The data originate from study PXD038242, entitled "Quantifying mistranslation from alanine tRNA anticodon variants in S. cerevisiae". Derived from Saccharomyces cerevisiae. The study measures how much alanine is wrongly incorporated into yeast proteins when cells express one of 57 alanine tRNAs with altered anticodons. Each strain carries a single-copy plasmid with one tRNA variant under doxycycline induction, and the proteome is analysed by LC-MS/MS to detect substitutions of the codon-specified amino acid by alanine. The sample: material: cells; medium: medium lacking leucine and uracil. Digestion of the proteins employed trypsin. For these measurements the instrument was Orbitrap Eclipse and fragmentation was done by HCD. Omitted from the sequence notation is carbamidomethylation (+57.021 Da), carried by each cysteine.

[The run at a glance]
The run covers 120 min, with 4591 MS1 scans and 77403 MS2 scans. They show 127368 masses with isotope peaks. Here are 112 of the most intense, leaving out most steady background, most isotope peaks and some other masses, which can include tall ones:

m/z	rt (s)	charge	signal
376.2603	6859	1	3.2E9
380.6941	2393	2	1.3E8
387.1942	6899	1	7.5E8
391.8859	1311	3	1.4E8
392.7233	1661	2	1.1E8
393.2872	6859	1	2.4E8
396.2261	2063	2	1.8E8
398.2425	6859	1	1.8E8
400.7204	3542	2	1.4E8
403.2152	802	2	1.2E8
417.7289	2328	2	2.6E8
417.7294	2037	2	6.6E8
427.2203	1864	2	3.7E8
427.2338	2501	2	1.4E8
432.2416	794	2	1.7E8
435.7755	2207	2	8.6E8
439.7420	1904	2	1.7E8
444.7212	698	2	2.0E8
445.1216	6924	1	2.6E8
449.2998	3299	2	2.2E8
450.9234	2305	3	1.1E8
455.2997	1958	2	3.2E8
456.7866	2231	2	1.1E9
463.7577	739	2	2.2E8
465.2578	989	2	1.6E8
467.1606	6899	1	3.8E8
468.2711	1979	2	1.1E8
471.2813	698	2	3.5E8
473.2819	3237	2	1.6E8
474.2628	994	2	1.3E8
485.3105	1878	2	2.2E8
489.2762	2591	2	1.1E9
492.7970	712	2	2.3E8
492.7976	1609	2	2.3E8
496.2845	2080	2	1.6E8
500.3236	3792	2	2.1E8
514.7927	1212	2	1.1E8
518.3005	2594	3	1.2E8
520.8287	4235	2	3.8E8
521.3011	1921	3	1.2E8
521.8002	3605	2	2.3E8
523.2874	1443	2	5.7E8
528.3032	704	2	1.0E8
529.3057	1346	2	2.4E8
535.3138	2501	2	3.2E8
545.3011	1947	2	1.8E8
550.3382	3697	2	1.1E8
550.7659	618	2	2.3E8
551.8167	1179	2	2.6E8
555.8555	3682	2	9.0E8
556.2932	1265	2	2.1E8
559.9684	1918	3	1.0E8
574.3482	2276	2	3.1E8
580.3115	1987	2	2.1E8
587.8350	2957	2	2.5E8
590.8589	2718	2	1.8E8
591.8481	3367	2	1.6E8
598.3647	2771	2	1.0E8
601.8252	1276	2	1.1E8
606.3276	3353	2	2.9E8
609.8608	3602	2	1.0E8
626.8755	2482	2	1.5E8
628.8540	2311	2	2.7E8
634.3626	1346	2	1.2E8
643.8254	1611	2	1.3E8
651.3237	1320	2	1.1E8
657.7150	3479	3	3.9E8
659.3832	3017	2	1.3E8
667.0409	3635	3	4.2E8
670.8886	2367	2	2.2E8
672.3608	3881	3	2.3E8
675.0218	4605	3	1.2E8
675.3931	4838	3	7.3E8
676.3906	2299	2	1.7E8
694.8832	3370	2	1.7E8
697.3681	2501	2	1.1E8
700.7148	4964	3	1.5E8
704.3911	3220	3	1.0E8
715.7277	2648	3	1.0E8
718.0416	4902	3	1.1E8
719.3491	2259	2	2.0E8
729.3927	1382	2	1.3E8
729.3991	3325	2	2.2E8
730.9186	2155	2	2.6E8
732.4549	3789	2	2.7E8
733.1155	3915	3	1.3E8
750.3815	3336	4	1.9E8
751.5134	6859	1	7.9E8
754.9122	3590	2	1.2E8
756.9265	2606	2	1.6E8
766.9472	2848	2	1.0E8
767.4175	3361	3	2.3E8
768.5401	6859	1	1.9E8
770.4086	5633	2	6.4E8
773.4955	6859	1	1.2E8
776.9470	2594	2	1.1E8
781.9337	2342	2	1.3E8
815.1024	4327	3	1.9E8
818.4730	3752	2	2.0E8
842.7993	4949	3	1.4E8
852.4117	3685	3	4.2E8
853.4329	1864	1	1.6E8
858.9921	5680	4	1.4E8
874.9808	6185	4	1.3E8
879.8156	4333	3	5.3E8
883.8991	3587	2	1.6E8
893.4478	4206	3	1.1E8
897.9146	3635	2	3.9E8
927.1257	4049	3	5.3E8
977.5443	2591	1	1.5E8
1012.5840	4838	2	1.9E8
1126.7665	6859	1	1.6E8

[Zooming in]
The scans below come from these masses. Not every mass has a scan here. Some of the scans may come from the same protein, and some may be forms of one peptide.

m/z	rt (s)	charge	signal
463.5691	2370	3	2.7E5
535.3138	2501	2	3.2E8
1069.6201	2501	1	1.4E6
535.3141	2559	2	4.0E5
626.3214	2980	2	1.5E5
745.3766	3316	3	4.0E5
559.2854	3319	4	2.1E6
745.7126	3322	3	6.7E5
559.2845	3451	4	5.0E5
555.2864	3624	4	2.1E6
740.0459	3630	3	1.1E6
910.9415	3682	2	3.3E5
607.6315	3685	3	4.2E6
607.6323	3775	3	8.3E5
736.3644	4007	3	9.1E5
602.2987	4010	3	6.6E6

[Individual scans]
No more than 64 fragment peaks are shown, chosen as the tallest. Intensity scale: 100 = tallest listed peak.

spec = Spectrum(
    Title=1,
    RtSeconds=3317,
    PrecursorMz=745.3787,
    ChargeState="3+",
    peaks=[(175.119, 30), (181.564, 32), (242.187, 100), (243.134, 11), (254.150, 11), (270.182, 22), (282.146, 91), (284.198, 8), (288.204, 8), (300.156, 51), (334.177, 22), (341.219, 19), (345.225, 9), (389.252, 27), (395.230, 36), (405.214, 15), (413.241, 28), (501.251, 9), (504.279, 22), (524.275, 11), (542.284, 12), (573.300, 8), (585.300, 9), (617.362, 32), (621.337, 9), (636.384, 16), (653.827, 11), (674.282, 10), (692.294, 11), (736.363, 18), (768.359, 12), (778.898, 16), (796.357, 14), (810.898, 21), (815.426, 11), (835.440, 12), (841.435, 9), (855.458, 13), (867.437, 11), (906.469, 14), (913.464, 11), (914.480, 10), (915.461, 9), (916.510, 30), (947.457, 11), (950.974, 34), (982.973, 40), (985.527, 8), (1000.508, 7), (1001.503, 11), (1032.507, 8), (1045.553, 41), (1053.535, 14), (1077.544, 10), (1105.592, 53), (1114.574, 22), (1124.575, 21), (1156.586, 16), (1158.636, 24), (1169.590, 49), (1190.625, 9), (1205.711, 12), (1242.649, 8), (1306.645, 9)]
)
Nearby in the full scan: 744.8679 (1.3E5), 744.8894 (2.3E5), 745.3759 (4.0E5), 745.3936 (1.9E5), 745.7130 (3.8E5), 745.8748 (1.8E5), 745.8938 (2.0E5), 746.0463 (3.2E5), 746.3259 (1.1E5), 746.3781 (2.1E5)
Peak labels: 175.119 is y1, 345.225 is y3, 1001.503 is y8, 1169.590 is y10, 585.300 is y10^2+, 1306.645 is y11, 653.827 is y11^2+, 810.898 is y14^2+, 867.437 is y15^2+, 947.457 is y16^2+, 982.973 is y17^2+, 1032.507 is y18^2+, 270.182 is b2, 341.219 is b3, 501.251 is b4, 1105.592 is y10-CH4SO, 1242.649 is y11-CH4SO, 778.898 is y14-CH4SO^2+, 835.440 is y15-CH4SO^2+, 915.461 is y16-CH4SO^2+, 950.974 is y17-CH4SO^2+, 1000.508 is y18-CH4SO^2+, 242.187 is a2
Putative IDs:
* K(ac)VACIGAWHPAHVM(ox)WSVAR: confident, 99%

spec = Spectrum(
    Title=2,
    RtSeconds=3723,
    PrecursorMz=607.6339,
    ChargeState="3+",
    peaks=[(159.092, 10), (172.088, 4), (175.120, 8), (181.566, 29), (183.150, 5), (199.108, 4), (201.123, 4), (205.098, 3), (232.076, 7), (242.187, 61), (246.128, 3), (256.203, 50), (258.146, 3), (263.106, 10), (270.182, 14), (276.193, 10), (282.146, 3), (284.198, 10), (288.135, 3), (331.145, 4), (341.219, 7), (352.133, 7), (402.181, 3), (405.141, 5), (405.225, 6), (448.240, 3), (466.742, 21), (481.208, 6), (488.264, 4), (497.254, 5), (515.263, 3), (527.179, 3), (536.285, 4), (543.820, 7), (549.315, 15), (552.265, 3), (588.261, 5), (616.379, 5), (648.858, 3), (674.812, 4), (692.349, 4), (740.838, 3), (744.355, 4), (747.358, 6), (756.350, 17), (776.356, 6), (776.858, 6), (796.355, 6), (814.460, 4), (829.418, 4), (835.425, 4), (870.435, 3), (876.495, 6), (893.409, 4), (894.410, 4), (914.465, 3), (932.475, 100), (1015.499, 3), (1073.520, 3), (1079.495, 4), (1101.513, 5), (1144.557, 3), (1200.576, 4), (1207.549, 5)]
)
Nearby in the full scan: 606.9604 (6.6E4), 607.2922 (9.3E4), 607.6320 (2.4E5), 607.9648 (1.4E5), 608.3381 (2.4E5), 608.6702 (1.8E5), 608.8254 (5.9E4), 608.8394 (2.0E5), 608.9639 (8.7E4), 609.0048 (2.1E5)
Compared with scan 1, the neutral mass is about 413.23 Da lighter. The peaks in common include that scan's b2 and b3. Shifted by that mass, divided by the ion's charge: that scan's y8 to 588.261 (y4 here), y10 to 756.350 (y6 here), y11 to 893.409 (y7 here), y16^2+ to 740.838 (y12^2+ here), y17^2+ to 776.356 (y13^2+ here).
Peak labels: 205.098 is y1, 352.133 is y2, 588.261 is y4, 756.350 is y6, 893.409 is y7, 1079.495 is y8, 1207.549 is y10, 740.838 is y12^2+, 776.356 is y13^2+, 270.182 is b2, 341.219 is b3, 288.135 is y2-CH4SO, 692.349 is y6-CH4SO, 829.418 is y7-CH4SO, 1015.499 is y8-CH4SO, 744.355 is y13-CH4SO^2+, 242.187 is a2, 331.145 is VAC internal, 402.181 is ACIG internal, 405.225 is PAHV internal, 552.265 is PAHVM(ox) internal, 159.092 is immonium W, 776.858 is y13^2+ isotope
Putative IDs:
* K(ac)VACIGAWHPAHVM(ox)W: confident, 99%

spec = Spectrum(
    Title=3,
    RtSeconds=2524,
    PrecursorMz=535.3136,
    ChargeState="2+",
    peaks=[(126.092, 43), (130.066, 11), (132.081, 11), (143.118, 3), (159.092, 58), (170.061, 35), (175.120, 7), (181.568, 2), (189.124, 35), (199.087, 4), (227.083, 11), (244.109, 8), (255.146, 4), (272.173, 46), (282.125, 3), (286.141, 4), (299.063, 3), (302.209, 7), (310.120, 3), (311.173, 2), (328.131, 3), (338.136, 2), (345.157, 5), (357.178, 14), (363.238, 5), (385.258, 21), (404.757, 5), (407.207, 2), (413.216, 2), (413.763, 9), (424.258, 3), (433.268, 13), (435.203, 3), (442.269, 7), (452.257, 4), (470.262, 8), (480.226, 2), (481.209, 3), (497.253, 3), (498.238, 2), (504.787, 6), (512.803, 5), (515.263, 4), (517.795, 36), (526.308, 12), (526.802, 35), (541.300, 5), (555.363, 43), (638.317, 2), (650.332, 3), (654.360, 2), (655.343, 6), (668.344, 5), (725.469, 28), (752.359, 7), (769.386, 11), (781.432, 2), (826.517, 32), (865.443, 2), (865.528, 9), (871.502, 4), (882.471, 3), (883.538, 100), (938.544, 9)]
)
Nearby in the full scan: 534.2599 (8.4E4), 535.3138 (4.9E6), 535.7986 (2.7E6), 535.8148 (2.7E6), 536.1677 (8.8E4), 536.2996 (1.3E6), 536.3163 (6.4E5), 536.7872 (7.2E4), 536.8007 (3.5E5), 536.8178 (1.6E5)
Peak labels: 175.120 is y1, 272.173 is y2, 385.258 is y3, 555.363 is y4, 725.469 is y5, 363.238 is y5^2+, 826.517 is y6, 413.763 is y6^2+, 883.538 is y7, 442.269 is y7^2+, 244.109 is b2, 345.157 is b3, 515.263 is b4, 255.146 is y2-NH3, 404.757 is y6-H2O^2+, 865.528 is y7-H2O, 433.268 is y7-H2O^2+, 497.253 is b4-H2O, 498.238 is b4-NH3, 668.344 is b5-NH3, 781.432 is b6-NH3, 526.308 is precursor-H2O^2+, 526.802 is precursor-NH3^2+, 126.092 is immonium K(ac)-NH3, 143.118 is immonium K(ac), 159.092 is immonium W
Putative IDs:
* WGTK(ac)K(ac)LPR: fairly confident, 90%

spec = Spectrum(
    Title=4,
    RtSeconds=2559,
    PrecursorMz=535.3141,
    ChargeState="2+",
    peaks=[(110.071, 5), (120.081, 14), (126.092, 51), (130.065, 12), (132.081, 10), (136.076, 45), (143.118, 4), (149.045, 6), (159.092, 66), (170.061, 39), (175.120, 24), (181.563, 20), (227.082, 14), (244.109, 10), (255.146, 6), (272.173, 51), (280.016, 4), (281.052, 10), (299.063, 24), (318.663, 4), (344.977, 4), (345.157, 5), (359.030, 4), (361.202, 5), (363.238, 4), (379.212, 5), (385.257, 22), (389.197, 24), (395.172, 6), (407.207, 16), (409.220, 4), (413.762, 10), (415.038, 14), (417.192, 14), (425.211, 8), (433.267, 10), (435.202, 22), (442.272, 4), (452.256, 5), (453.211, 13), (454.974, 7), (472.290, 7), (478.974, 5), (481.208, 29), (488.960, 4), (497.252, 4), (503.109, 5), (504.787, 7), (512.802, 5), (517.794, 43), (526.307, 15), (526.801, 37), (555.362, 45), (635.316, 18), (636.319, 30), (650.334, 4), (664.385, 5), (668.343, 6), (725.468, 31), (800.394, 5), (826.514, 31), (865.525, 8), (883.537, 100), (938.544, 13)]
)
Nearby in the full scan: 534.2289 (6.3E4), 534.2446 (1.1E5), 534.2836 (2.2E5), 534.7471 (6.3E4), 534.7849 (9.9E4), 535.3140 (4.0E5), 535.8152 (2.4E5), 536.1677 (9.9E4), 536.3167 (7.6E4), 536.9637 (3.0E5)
The same precursor as scan 3. Recurring here: scan 3's y3, y4, y5, y5^2+, y6, y6^2+, y7 and y7^2+.
Peak labels: 175.120 is y1, 272.173 is y2, 385.257 is y3, 555.362 is y4, 725.468 is y5, 363.238 is y5^2+, 826.514 is y6, 413.762 is y6^2+, 883.537 is y7, 442.272 is y7^2+, 244.109 is b2, 345.157 is b3, 255.146 is y2-NH3, 865.525 is y7-H2O, 433.267 is y7-H2O^2+, 497.252 is b4-H2O, 668.343 is b5-NH3, 526.307 is precursor-H2O^2+, 526.801 is precursor-NH3^2+, 126.092 is immonium K(ac)-NH3, 143.118 is immonium K(ac), 159.092 is immonium W
Putative IDs:
* WGTK(ac)K(ac)LPR: fairly confident, 90%

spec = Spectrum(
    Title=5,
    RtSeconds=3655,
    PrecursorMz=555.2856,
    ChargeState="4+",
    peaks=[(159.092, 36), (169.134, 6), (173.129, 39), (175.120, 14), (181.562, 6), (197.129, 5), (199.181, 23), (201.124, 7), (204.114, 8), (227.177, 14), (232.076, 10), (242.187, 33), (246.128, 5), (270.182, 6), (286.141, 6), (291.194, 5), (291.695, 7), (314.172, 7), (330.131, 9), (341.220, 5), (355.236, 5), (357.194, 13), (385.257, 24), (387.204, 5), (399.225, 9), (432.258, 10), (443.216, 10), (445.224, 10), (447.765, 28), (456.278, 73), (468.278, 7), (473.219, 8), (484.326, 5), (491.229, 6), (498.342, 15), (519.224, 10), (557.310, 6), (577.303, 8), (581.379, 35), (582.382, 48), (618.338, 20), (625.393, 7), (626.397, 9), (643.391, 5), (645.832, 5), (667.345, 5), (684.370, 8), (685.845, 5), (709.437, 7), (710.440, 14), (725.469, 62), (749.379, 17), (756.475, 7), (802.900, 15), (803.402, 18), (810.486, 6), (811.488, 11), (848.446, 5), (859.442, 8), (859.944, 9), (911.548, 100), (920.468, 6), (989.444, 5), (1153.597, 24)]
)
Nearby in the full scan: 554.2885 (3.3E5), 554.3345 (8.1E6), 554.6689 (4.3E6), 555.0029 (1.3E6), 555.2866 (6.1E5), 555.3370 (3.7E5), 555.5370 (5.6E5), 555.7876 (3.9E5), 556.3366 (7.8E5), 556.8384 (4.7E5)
Compared with scan 1, this peptide measures about 16.00 Da lighter. The peaks in common include scan 1's b2, b3 and y1. Moved by the same mass, divided by the ion's charge: scan 1's y10 to 1153.597, y10^2+ to 577.303, y11^2+ to 645.832, y14^2+ to 802.900, y15^2+ to 859.442.
Peak labels: 175.120 is y1, 432.258 is y4, 618.338 is y5, 749.379 is y6, 848.446 is y7, 1153.597 is y10, 577.303 is y10^2+, 645.832 is y11^2+, 802.900 is y14^2+, 859.442 is y15^2+, 270.182 is b2, 341.220 is b3, 685.845 is b12^2+, 242.187 is a2, 443.216 is HPAH internal, 159.092 is immonium W, 803.402 is y14^2+ isotope, 859.944 is y15^2+ isotope
Putative IDs:
* K(ac)VACIGAWHPAHVMWSVAR: confident, 99%

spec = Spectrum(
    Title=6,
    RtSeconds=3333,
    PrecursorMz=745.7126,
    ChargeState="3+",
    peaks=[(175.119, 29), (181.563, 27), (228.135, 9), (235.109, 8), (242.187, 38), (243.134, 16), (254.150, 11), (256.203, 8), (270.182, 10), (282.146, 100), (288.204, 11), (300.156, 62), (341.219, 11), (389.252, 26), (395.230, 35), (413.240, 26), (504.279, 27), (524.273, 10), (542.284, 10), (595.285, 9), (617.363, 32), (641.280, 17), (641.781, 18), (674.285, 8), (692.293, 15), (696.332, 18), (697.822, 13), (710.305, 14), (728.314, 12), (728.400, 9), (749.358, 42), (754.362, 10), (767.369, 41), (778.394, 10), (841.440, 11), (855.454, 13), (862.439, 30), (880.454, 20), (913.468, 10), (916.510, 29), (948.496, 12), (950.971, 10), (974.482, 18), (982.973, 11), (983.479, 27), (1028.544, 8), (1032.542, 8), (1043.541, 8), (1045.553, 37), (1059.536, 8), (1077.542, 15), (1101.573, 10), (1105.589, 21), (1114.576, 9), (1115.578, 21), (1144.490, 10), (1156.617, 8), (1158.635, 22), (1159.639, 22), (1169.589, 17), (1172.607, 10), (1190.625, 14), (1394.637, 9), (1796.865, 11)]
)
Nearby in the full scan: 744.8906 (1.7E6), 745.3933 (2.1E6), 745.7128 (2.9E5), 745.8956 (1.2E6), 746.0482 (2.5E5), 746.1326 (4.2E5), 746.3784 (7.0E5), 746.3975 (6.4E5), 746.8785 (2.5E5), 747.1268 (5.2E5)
Peak labels: -
Putative IDs: unassigned

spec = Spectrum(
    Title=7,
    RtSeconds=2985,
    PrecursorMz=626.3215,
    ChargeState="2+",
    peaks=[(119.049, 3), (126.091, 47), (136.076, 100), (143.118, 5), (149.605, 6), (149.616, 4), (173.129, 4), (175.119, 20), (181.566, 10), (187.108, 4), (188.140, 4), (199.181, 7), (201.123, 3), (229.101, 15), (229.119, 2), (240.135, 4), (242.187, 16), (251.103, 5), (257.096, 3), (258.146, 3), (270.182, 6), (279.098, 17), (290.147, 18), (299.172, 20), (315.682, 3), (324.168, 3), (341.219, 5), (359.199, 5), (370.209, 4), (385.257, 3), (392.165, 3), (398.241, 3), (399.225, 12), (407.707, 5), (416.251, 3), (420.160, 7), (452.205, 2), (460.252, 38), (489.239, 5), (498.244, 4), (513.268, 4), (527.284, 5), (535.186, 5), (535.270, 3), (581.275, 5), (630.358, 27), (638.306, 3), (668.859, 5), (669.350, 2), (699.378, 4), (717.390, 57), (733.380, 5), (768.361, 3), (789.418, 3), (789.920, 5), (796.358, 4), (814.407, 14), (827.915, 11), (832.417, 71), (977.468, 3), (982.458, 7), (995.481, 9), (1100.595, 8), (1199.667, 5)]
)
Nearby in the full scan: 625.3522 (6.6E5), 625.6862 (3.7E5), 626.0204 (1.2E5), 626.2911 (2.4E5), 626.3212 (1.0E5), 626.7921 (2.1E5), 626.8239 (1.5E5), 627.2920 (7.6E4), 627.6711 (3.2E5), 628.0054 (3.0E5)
Relative to scan 5, this peptide measures about 966.48 Da lighter. Shared peaks include that scan's b2 and b3. Shifted by that mass: scan 5's y10 to 187.108 (y2 here).
Peak labels: 187.108 is y2, 324.168 is y3, 638.306 is y6, 982.458 is y9, 270.182 is b2, 341.219 is b3, 143.118 is a1, 242.187 is a2, 126.091 is immonium K(ac)-NH3
Putative IDs:
* K(ac)VACIGAWHPA: leaning, 75%

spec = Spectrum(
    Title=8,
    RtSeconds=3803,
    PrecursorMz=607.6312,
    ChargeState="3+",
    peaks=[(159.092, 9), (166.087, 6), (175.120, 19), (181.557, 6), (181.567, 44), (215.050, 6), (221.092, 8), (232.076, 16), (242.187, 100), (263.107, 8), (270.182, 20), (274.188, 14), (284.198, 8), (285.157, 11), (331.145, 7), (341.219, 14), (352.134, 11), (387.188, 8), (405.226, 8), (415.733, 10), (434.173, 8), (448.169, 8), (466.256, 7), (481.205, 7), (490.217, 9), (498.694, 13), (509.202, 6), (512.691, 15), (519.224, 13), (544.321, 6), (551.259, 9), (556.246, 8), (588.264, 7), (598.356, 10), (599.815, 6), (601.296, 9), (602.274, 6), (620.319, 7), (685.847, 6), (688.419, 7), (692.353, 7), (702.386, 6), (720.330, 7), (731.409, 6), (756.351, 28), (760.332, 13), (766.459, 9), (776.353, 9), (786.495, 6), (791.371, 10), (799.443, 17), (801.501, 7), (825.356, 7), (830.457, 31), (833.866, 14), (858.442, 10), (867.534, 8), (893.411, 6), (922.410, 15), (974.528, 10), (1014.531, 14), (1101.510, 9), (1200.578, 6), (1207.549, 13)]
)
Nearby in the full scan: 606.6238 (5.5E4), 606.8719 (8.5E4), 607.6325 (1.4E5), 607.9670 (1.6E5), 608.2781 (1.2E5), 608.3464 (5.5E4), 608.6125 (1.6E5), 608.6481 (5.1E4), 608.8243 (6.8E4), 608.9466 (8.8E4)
The same precursor as scan 2. The peaks in common include that scan's b2, b3, y2, y4, y6, y7, y10 and y13^2+.
Peak labels: 352.134 is y2, 588.264 is y4, 756.351 is y6, 893.411 is y7, 1207.549 is y10, 776.353 is y13^2+, 270.182 is b2, 341.219 is b3, 685.847 is b12^2+, 692.353 is y6-CH4SO, 242.187 is a2, 331.145 is VAC internal, 405.226 is PAHV internal, 159.092 is immonium W
Putative IDs:
* K(ac)VACIGAWHPAHVM(ox)W: fairly confident, 85%
* K(ac)VACIGAWHPAHVMW(ox): doubtful, 15%

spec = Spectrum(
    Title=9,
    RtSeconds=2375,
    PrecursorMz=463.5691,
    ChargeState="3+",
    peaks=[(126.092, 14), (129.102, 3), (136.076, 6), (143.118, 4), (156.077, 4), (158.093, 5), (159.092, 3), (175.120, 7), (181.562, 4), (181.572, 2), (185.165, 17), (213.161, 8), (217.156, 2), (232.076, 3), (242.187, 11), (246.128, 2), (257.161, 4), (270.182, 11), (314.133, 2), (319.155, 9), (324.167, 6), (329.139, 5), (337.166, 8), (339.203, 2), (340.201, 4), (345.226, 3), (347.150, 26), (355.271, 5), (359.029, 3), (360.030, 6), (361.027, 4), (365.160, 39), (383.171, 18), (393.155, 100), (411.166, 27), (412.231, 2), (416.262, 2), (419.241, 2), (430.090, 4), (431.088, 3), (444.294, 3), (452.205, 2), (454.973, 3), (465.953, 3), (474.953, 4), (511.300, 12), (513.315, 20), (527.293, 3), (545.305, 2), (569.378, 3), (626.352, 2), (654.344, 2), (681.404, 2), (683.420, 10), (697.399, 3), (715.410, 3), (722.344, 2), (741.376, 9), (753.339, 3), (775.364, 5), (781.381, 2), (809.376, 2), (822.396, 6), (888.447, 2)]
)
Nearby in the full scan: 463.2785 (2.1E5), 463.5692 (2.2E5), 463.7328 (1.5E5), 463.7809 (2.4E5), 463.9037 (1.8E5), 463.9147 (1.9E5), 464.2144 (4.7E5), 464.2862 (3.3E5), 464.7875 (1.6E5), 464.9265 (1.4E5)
Peak labels: 156.077 is y1, 324.167 is y3, 775.364 is y7, 888.447 is y8, 270.182 is b2, 143.118 is a1, 242.187 is a2, 126.092 is immonium K(ac)-NH3, 159.092 is immonium W
Putative IDs:
* K(ac)VACIGAWHPAH: tentative, 40%

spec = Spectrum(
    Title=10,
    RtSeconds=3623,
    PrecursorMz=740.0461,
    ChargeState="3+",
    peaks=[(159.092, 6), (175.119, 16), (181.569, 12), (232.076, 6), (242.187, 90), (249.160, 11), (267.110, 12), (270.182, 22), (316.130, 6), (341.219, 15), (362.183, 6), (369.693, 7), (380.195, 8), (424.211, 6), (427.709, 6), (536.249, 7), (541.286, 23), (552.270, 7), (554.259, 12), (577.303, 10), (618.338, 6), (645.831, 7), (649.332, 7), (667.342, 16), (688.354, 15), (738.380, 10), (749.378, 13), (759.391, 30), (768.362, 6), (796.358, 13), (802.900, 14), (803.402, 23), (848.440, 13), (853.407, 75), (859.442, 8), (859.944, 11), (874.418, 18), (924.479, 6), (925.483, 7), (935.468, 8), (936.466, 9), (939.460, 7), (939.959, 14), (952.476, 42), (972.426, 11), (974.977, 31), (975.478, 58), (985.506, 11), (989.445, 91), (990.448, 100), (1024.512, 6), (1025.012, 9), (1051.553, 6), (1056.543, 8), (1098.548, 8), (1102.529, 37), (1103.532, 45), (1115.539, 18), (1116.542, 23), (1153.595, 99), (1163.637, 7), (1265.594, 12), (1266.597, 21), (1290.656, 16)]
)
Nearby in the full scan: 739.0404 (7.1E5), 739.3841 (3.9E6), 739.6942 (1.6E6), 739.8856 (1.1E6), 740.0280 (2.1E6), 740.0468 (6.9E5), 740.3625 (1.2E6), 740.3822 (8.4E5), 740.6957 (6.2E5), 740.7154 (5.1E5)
Same neutral mass as scan 5, at another charge. The peaks in common include that scan's y5, y6, y7, y10, y10^2+, y11^2+, y14^2+ and y15^2+.
Peak labels: 175.119 is y1, 618.338 is y5, 749.378 is y6, 848.440 is y7, 985.506 is y8, 1056.543 is y9, 1153.595 is y10, 577.303 is y10^2+, 1290.656 is y11, 645.831 is y11^2+, 802.900 is y14^2+, 859.442 is y15^2+, 939.460 is y16^2+, 974.977 is y17^2+, 1024.512 is y18^2+, 270.182 is b2, 341.219 is b3, 242.187 is a2, 554.259 is HVMW internal, 159.092 is immonium W, 803.402 is y14^2+ isotope, 859.944 is y15^2+ isotope, 939.959 is y16^2+ isotope, 975.478 is y17^2+ isotope, 1025.012 is y18^2+ isotope
Putative IDs:
* K(ac)VACIGAWHPAHVMWSVAR: confident, 99%

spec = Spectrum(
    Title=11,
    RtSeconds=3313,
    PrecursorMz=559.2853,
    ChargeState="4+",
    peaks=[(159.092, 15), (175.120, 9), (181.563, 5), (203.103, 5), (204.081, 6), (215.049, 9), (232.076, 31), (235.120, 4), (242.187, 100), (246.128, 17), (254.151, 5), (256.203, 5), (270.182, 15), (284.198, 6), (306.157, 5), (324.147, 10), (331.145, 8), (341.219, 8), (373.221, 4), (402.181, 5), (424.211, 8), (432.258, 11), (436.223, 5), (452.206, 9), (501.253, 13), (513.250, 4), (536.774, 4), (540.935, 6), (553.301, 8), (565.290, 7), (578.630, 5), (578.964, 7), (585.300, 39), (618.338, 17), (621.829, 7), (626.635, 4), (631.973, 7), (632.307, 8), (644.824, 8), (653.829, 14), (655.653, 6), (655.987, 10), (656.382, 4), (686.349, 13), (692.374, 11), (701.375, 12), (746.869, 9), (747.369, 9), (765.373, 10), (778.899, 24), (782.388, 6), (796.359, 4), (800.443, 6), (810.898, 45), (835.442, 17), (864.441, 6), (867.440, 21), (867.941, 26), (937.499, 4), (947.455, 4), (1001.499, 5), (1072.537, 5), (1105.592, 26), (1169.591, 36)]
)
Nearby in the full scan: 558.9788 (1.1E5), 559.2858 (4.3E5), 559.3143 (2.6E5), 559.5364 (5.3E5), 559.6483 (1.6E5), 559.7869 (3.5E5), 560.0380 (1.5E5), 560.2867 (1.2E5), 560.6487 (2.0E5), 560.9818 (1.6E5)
The same neutral mass as scan 1, in a different charge state and at about the same time. Shared peaks include scan 1's y1, y8, y10, y10^2+, y11^2+, y14^2+, y15^2+ and y16^2+.
Peak labels: 175.120 is y1, 432.258 is y4, 618.338 is y5, 765.373 is y6, 864.441 is y7, 1001.499 is y8, 1072.537 is y9, 536.774 is y9^2+, 1169.591 is y10, 585.300 is y10^2+, 653.829 is y11^2+, 436.223 is y11^3+, 746.869 is y12^2+, 782.388 is y13^2+, 810.898 is y14^2+, 540.935 is y14^3+, 867.440 is y15^2+, 578.630 is y15^3+, 947.455 is y16^2+, 631.973 is y16^3+, 655.653 is y17^3+, 270.182 is b2, 341.219 is b3, 501.253 is b4, 701.375 is y6-CH4SO, 747.369 is y6-H2O, 800.443 is y7-CH4SO, 424.211 is y7-NH3^2+, 937.499 is y8-CH4SO, 1105.592 is y10-CH4SO, 553.301 is y10-CH4SO^2+, 621.829 is y11-CH4SO^2+, 644.824 is y11-H2O^2+, 778.899 is y14-CH4SO^2+, 835.442 is y15-CH4SO^2+, 242.187 is a2, 204.081 is AC-CO internal, 232.076 is AC internal, 235.120 is HP internal, 306.157 is HPA internal, 324.147 is WH internal, 331.145 is VAC internal, 402.181 is ACIG internal, 452.206 is GAWH internal, 159.092 is immonium W, 578.964 is y15^3+ isotope, 632.307 is y16^3+ isotope, 655.987 is y17^3+ isotope, 867.941 is y15^2+ isotope
Putative IDs:
* K(ac)VACIGAWHPAHVM(ox)WSVAR: confident, 99%

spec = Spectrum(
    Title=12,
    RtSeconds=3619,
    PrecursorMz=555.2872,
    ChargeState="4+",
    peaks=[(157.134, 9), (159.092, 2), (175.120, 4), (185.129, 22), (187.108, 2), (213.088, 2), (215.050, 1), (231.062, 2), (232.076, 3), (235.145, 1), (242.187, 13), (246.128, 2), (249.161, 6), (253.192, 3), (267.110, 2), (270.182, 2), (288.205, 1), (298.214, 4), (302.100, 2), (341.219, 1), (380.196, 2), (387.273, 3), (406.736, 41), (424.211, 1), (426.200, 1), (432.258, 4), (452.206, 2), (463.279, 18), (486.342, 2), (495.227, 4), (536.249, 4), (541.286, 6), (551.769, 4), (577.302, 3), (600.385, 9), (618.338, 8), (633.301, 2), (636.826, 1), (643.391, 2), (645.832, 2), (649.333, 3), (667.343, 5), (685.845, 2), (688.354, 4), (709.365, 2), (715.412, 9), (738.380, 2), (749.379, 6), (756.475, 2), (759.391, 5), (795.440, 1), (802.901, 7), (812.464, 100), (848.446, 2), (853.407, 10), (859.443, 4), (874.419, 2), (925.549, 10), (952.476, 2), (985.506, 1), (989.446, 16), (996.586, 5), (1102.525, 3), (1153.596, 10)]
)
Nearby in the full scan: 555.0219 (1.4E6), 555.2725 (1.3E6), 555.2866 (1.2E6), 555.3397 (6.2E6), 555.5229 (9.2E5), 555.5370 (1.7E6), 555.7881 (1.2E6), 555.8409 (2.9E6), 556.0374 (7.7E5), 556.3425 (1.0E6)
Same neutral mass as scan 10, in a different charge state and at about the same time. Recurring here: that scan's y6, y7, y8, y10, y10^2+, y11^2+, y14^2+ and y15^2+.
Peak labels: 175.120 is y1, 432.258 is y4, 618.338 is y5, 749.379 is y6, 848.446 is y7, 985.506 is y8, 1153.596 is y10, 577.302 is y10^2+, 645.832 is y11^2+, 802.901 is y14^2+, 859.443 is y15^2+, 270.182 is b2, 341.219 is b3, 685.845 is b12^2+, 636.826 is y11-H2O^2+, 242.187 is a2, 159.092 is immonium W
Putative IDs:
* K(ac)VACIGAWHPAHVMWSVAR: confident, 99%

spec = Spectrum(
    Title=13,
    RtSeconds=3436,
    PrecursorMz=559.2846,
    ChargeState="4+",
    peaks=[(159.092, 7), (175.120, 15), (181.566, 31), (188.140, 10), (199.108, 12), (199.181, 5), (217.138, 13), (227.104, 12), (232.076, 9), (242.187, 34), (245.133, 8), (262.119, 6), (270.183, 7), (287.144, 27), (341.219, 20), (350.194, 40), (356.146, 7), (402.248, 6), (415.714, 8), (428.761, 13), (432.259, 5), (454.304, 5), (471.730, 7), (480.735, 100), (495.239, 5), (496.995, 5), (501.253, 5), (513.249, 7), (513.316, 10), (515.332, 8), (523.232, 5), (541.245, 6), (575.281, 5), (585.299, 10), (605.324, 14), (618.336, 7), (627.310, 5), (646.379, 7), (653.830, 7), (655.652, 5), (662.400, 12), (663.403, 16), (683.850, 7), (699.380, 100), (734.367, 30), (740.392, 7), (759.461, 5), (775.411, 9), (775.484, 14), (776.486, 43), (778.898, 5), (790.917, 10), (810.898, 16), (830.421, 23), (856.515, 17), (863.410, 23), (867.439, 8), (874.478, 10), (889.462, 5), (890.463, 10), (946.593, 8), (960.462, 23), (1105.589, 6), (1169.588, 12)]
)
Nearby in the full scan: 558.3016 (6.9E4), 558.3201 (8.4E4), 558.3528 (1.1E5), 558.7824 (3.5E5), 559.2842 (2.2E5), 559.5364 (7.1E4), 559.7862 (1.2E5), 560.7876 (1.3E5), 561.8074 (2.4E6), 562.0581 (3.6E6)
The same precursor as scan 11, but 2 min later. Shared peaks include scan 11's y4, y5, y10, y10^2+, y11^2+, y14^2+, y15^2+ and y17^3+.
Peak labels: 175.120 is y1, 432.259 is y4, 618.336 is y5, 1169.588 is y10, 585.299 is y10^2+, 653.830 is y11^2+, 810.898 is y14^2+, 867.439 is y15^2+, 655.652 is y17^3+, 270.183 is b2, 341.219 is b3, 501.253 is b4, 1105.589 is y10-CH4SO, 778.898 is y14-CH4SO^2+, 242.187 is a2, 159.092 is immonium W
Putative IDs:
* K(ac)VACIGAWHPAHVM(ox)WSVAR: confident, 99%

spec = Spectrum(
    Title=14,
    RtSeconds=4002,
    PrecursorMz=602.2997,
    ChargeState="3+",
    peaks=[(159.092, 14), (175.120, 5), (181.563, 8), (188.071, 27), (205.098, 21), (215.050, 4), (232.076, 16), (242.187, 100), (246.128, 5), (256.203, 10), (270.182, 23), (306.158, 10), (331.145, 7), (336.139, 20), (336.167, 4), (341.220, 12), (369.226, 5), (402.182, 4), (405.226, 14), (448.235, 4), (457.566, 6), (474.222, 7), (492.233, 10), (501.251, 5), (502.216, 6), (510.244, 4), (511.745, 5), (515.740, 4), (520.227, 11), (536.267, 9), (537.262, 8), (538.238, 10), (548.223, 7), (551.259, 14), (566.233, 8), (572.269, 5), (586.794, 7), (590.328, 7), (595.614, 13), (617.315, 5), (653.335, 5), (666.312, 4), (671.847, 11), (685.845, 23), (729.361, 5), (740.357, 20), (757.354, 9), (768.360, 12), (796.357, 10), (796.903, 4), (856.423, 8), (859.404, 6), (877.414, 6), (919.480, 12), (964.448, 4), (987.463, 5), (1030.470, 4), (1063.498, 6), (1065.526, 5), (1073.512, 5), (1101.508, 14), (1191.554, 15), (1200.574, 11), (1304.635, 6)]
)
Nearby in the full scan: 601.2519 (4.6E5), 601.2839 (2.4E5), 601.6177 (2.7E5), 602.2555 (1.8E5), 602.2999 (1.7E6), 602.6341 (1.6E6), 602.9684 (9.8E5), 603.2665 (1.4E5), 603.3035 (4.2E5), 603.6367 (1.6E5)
Relative to scan 8, the neutral mass is about 15.99 Da lighter. The peaks in common include that scan's b2, b3 and b12^2+. Moved by the same mass: scan 8's y2 to 336.139, y4 to 572.269, y6 to 740.357, y7 to 877.414, y10 to 1191.554.
Peak labels: 205.098 is y1, 336.139 is y2, 572.269 is y4, 740.357 is y6, 877.414 is y7, 1063.498 is y8, 1191.554 is y10, 1304.635 is y11, 768.360 is y13^2+, 270.182 is b2, 341.220 is b3, 501.251 is b4, 1065.526 is b9, 617.315 is b11^2+, 685.845 is b12^2+, 242.187 is a2, 232.076 is AC internal, 306.158 is HPA internal, 331.145 is VAC internal, 402.182 is ACIG internal, 405.226 is PAHV internal, 492.233 is AWHP internal, 536.267 is PAHVM internal, 159.092 is immonium W
Putative IDs:
* K(ac)VACIGAWHPAHVMW: confident, 99%

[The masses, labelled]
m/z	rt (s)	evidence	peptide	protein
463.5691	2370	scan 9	K(ac)VACIGAWHPAH (only a guess)	RPL3, if the peptide is right
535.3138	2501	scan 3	WGTK(ac)K(ac)LPR	RPL3
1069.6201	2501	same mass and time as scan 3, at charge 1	WGTK(ac)K(ac)LPR	RPL3
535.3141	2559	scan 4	WGTK(ac)K(ac)LPR	RPL3
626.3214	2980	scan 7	K(ac)VACIGAWHPA (uncertain)	RPL3, if the peptide is right
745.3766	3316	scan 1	K(ac)VACIGAWHPAHVM(ox)WSVAR	RPL3
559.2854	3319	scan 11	K(ac)VACIGAWHPAHVM(ox)WSVAR	RPL3
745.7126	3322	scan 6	unknown	-
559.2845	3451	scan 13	K(ac)VACIGAWHPAHVM(ox)WSVAR	RPL3
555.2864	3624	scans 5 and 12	K(ac)VACIGAWHPAHVMWSVAR	RPL3
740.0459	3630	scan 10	K(ac)VACIGAWHPAHVMWSVAR	RPL3
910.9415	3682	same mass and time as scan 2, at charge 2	K(ac)VACIGAWHPAHVM(ox)W	RPL3
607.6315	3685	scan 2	K(ac)VACIGAWHPAHVM(ox)W	RPL3
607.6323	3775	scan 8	K(ac)VACIGAWHPAHVM(ox)W (site uncertain)	RPL3
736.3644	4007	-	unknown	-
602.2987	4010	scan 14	K(ac)VACIGAWHPAHVMW	RPL3

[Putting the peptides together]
- Scans 1, 2, 3, 4, 5, 8, 10, 11, 12, 13 and 14: 3 peptides of Large ribosomal subunit protein uL3 (RPL3, P14126). These scans cover residues 233-240 and 248-266 of its 387 residues. Scans 7 and 9 may belong here too.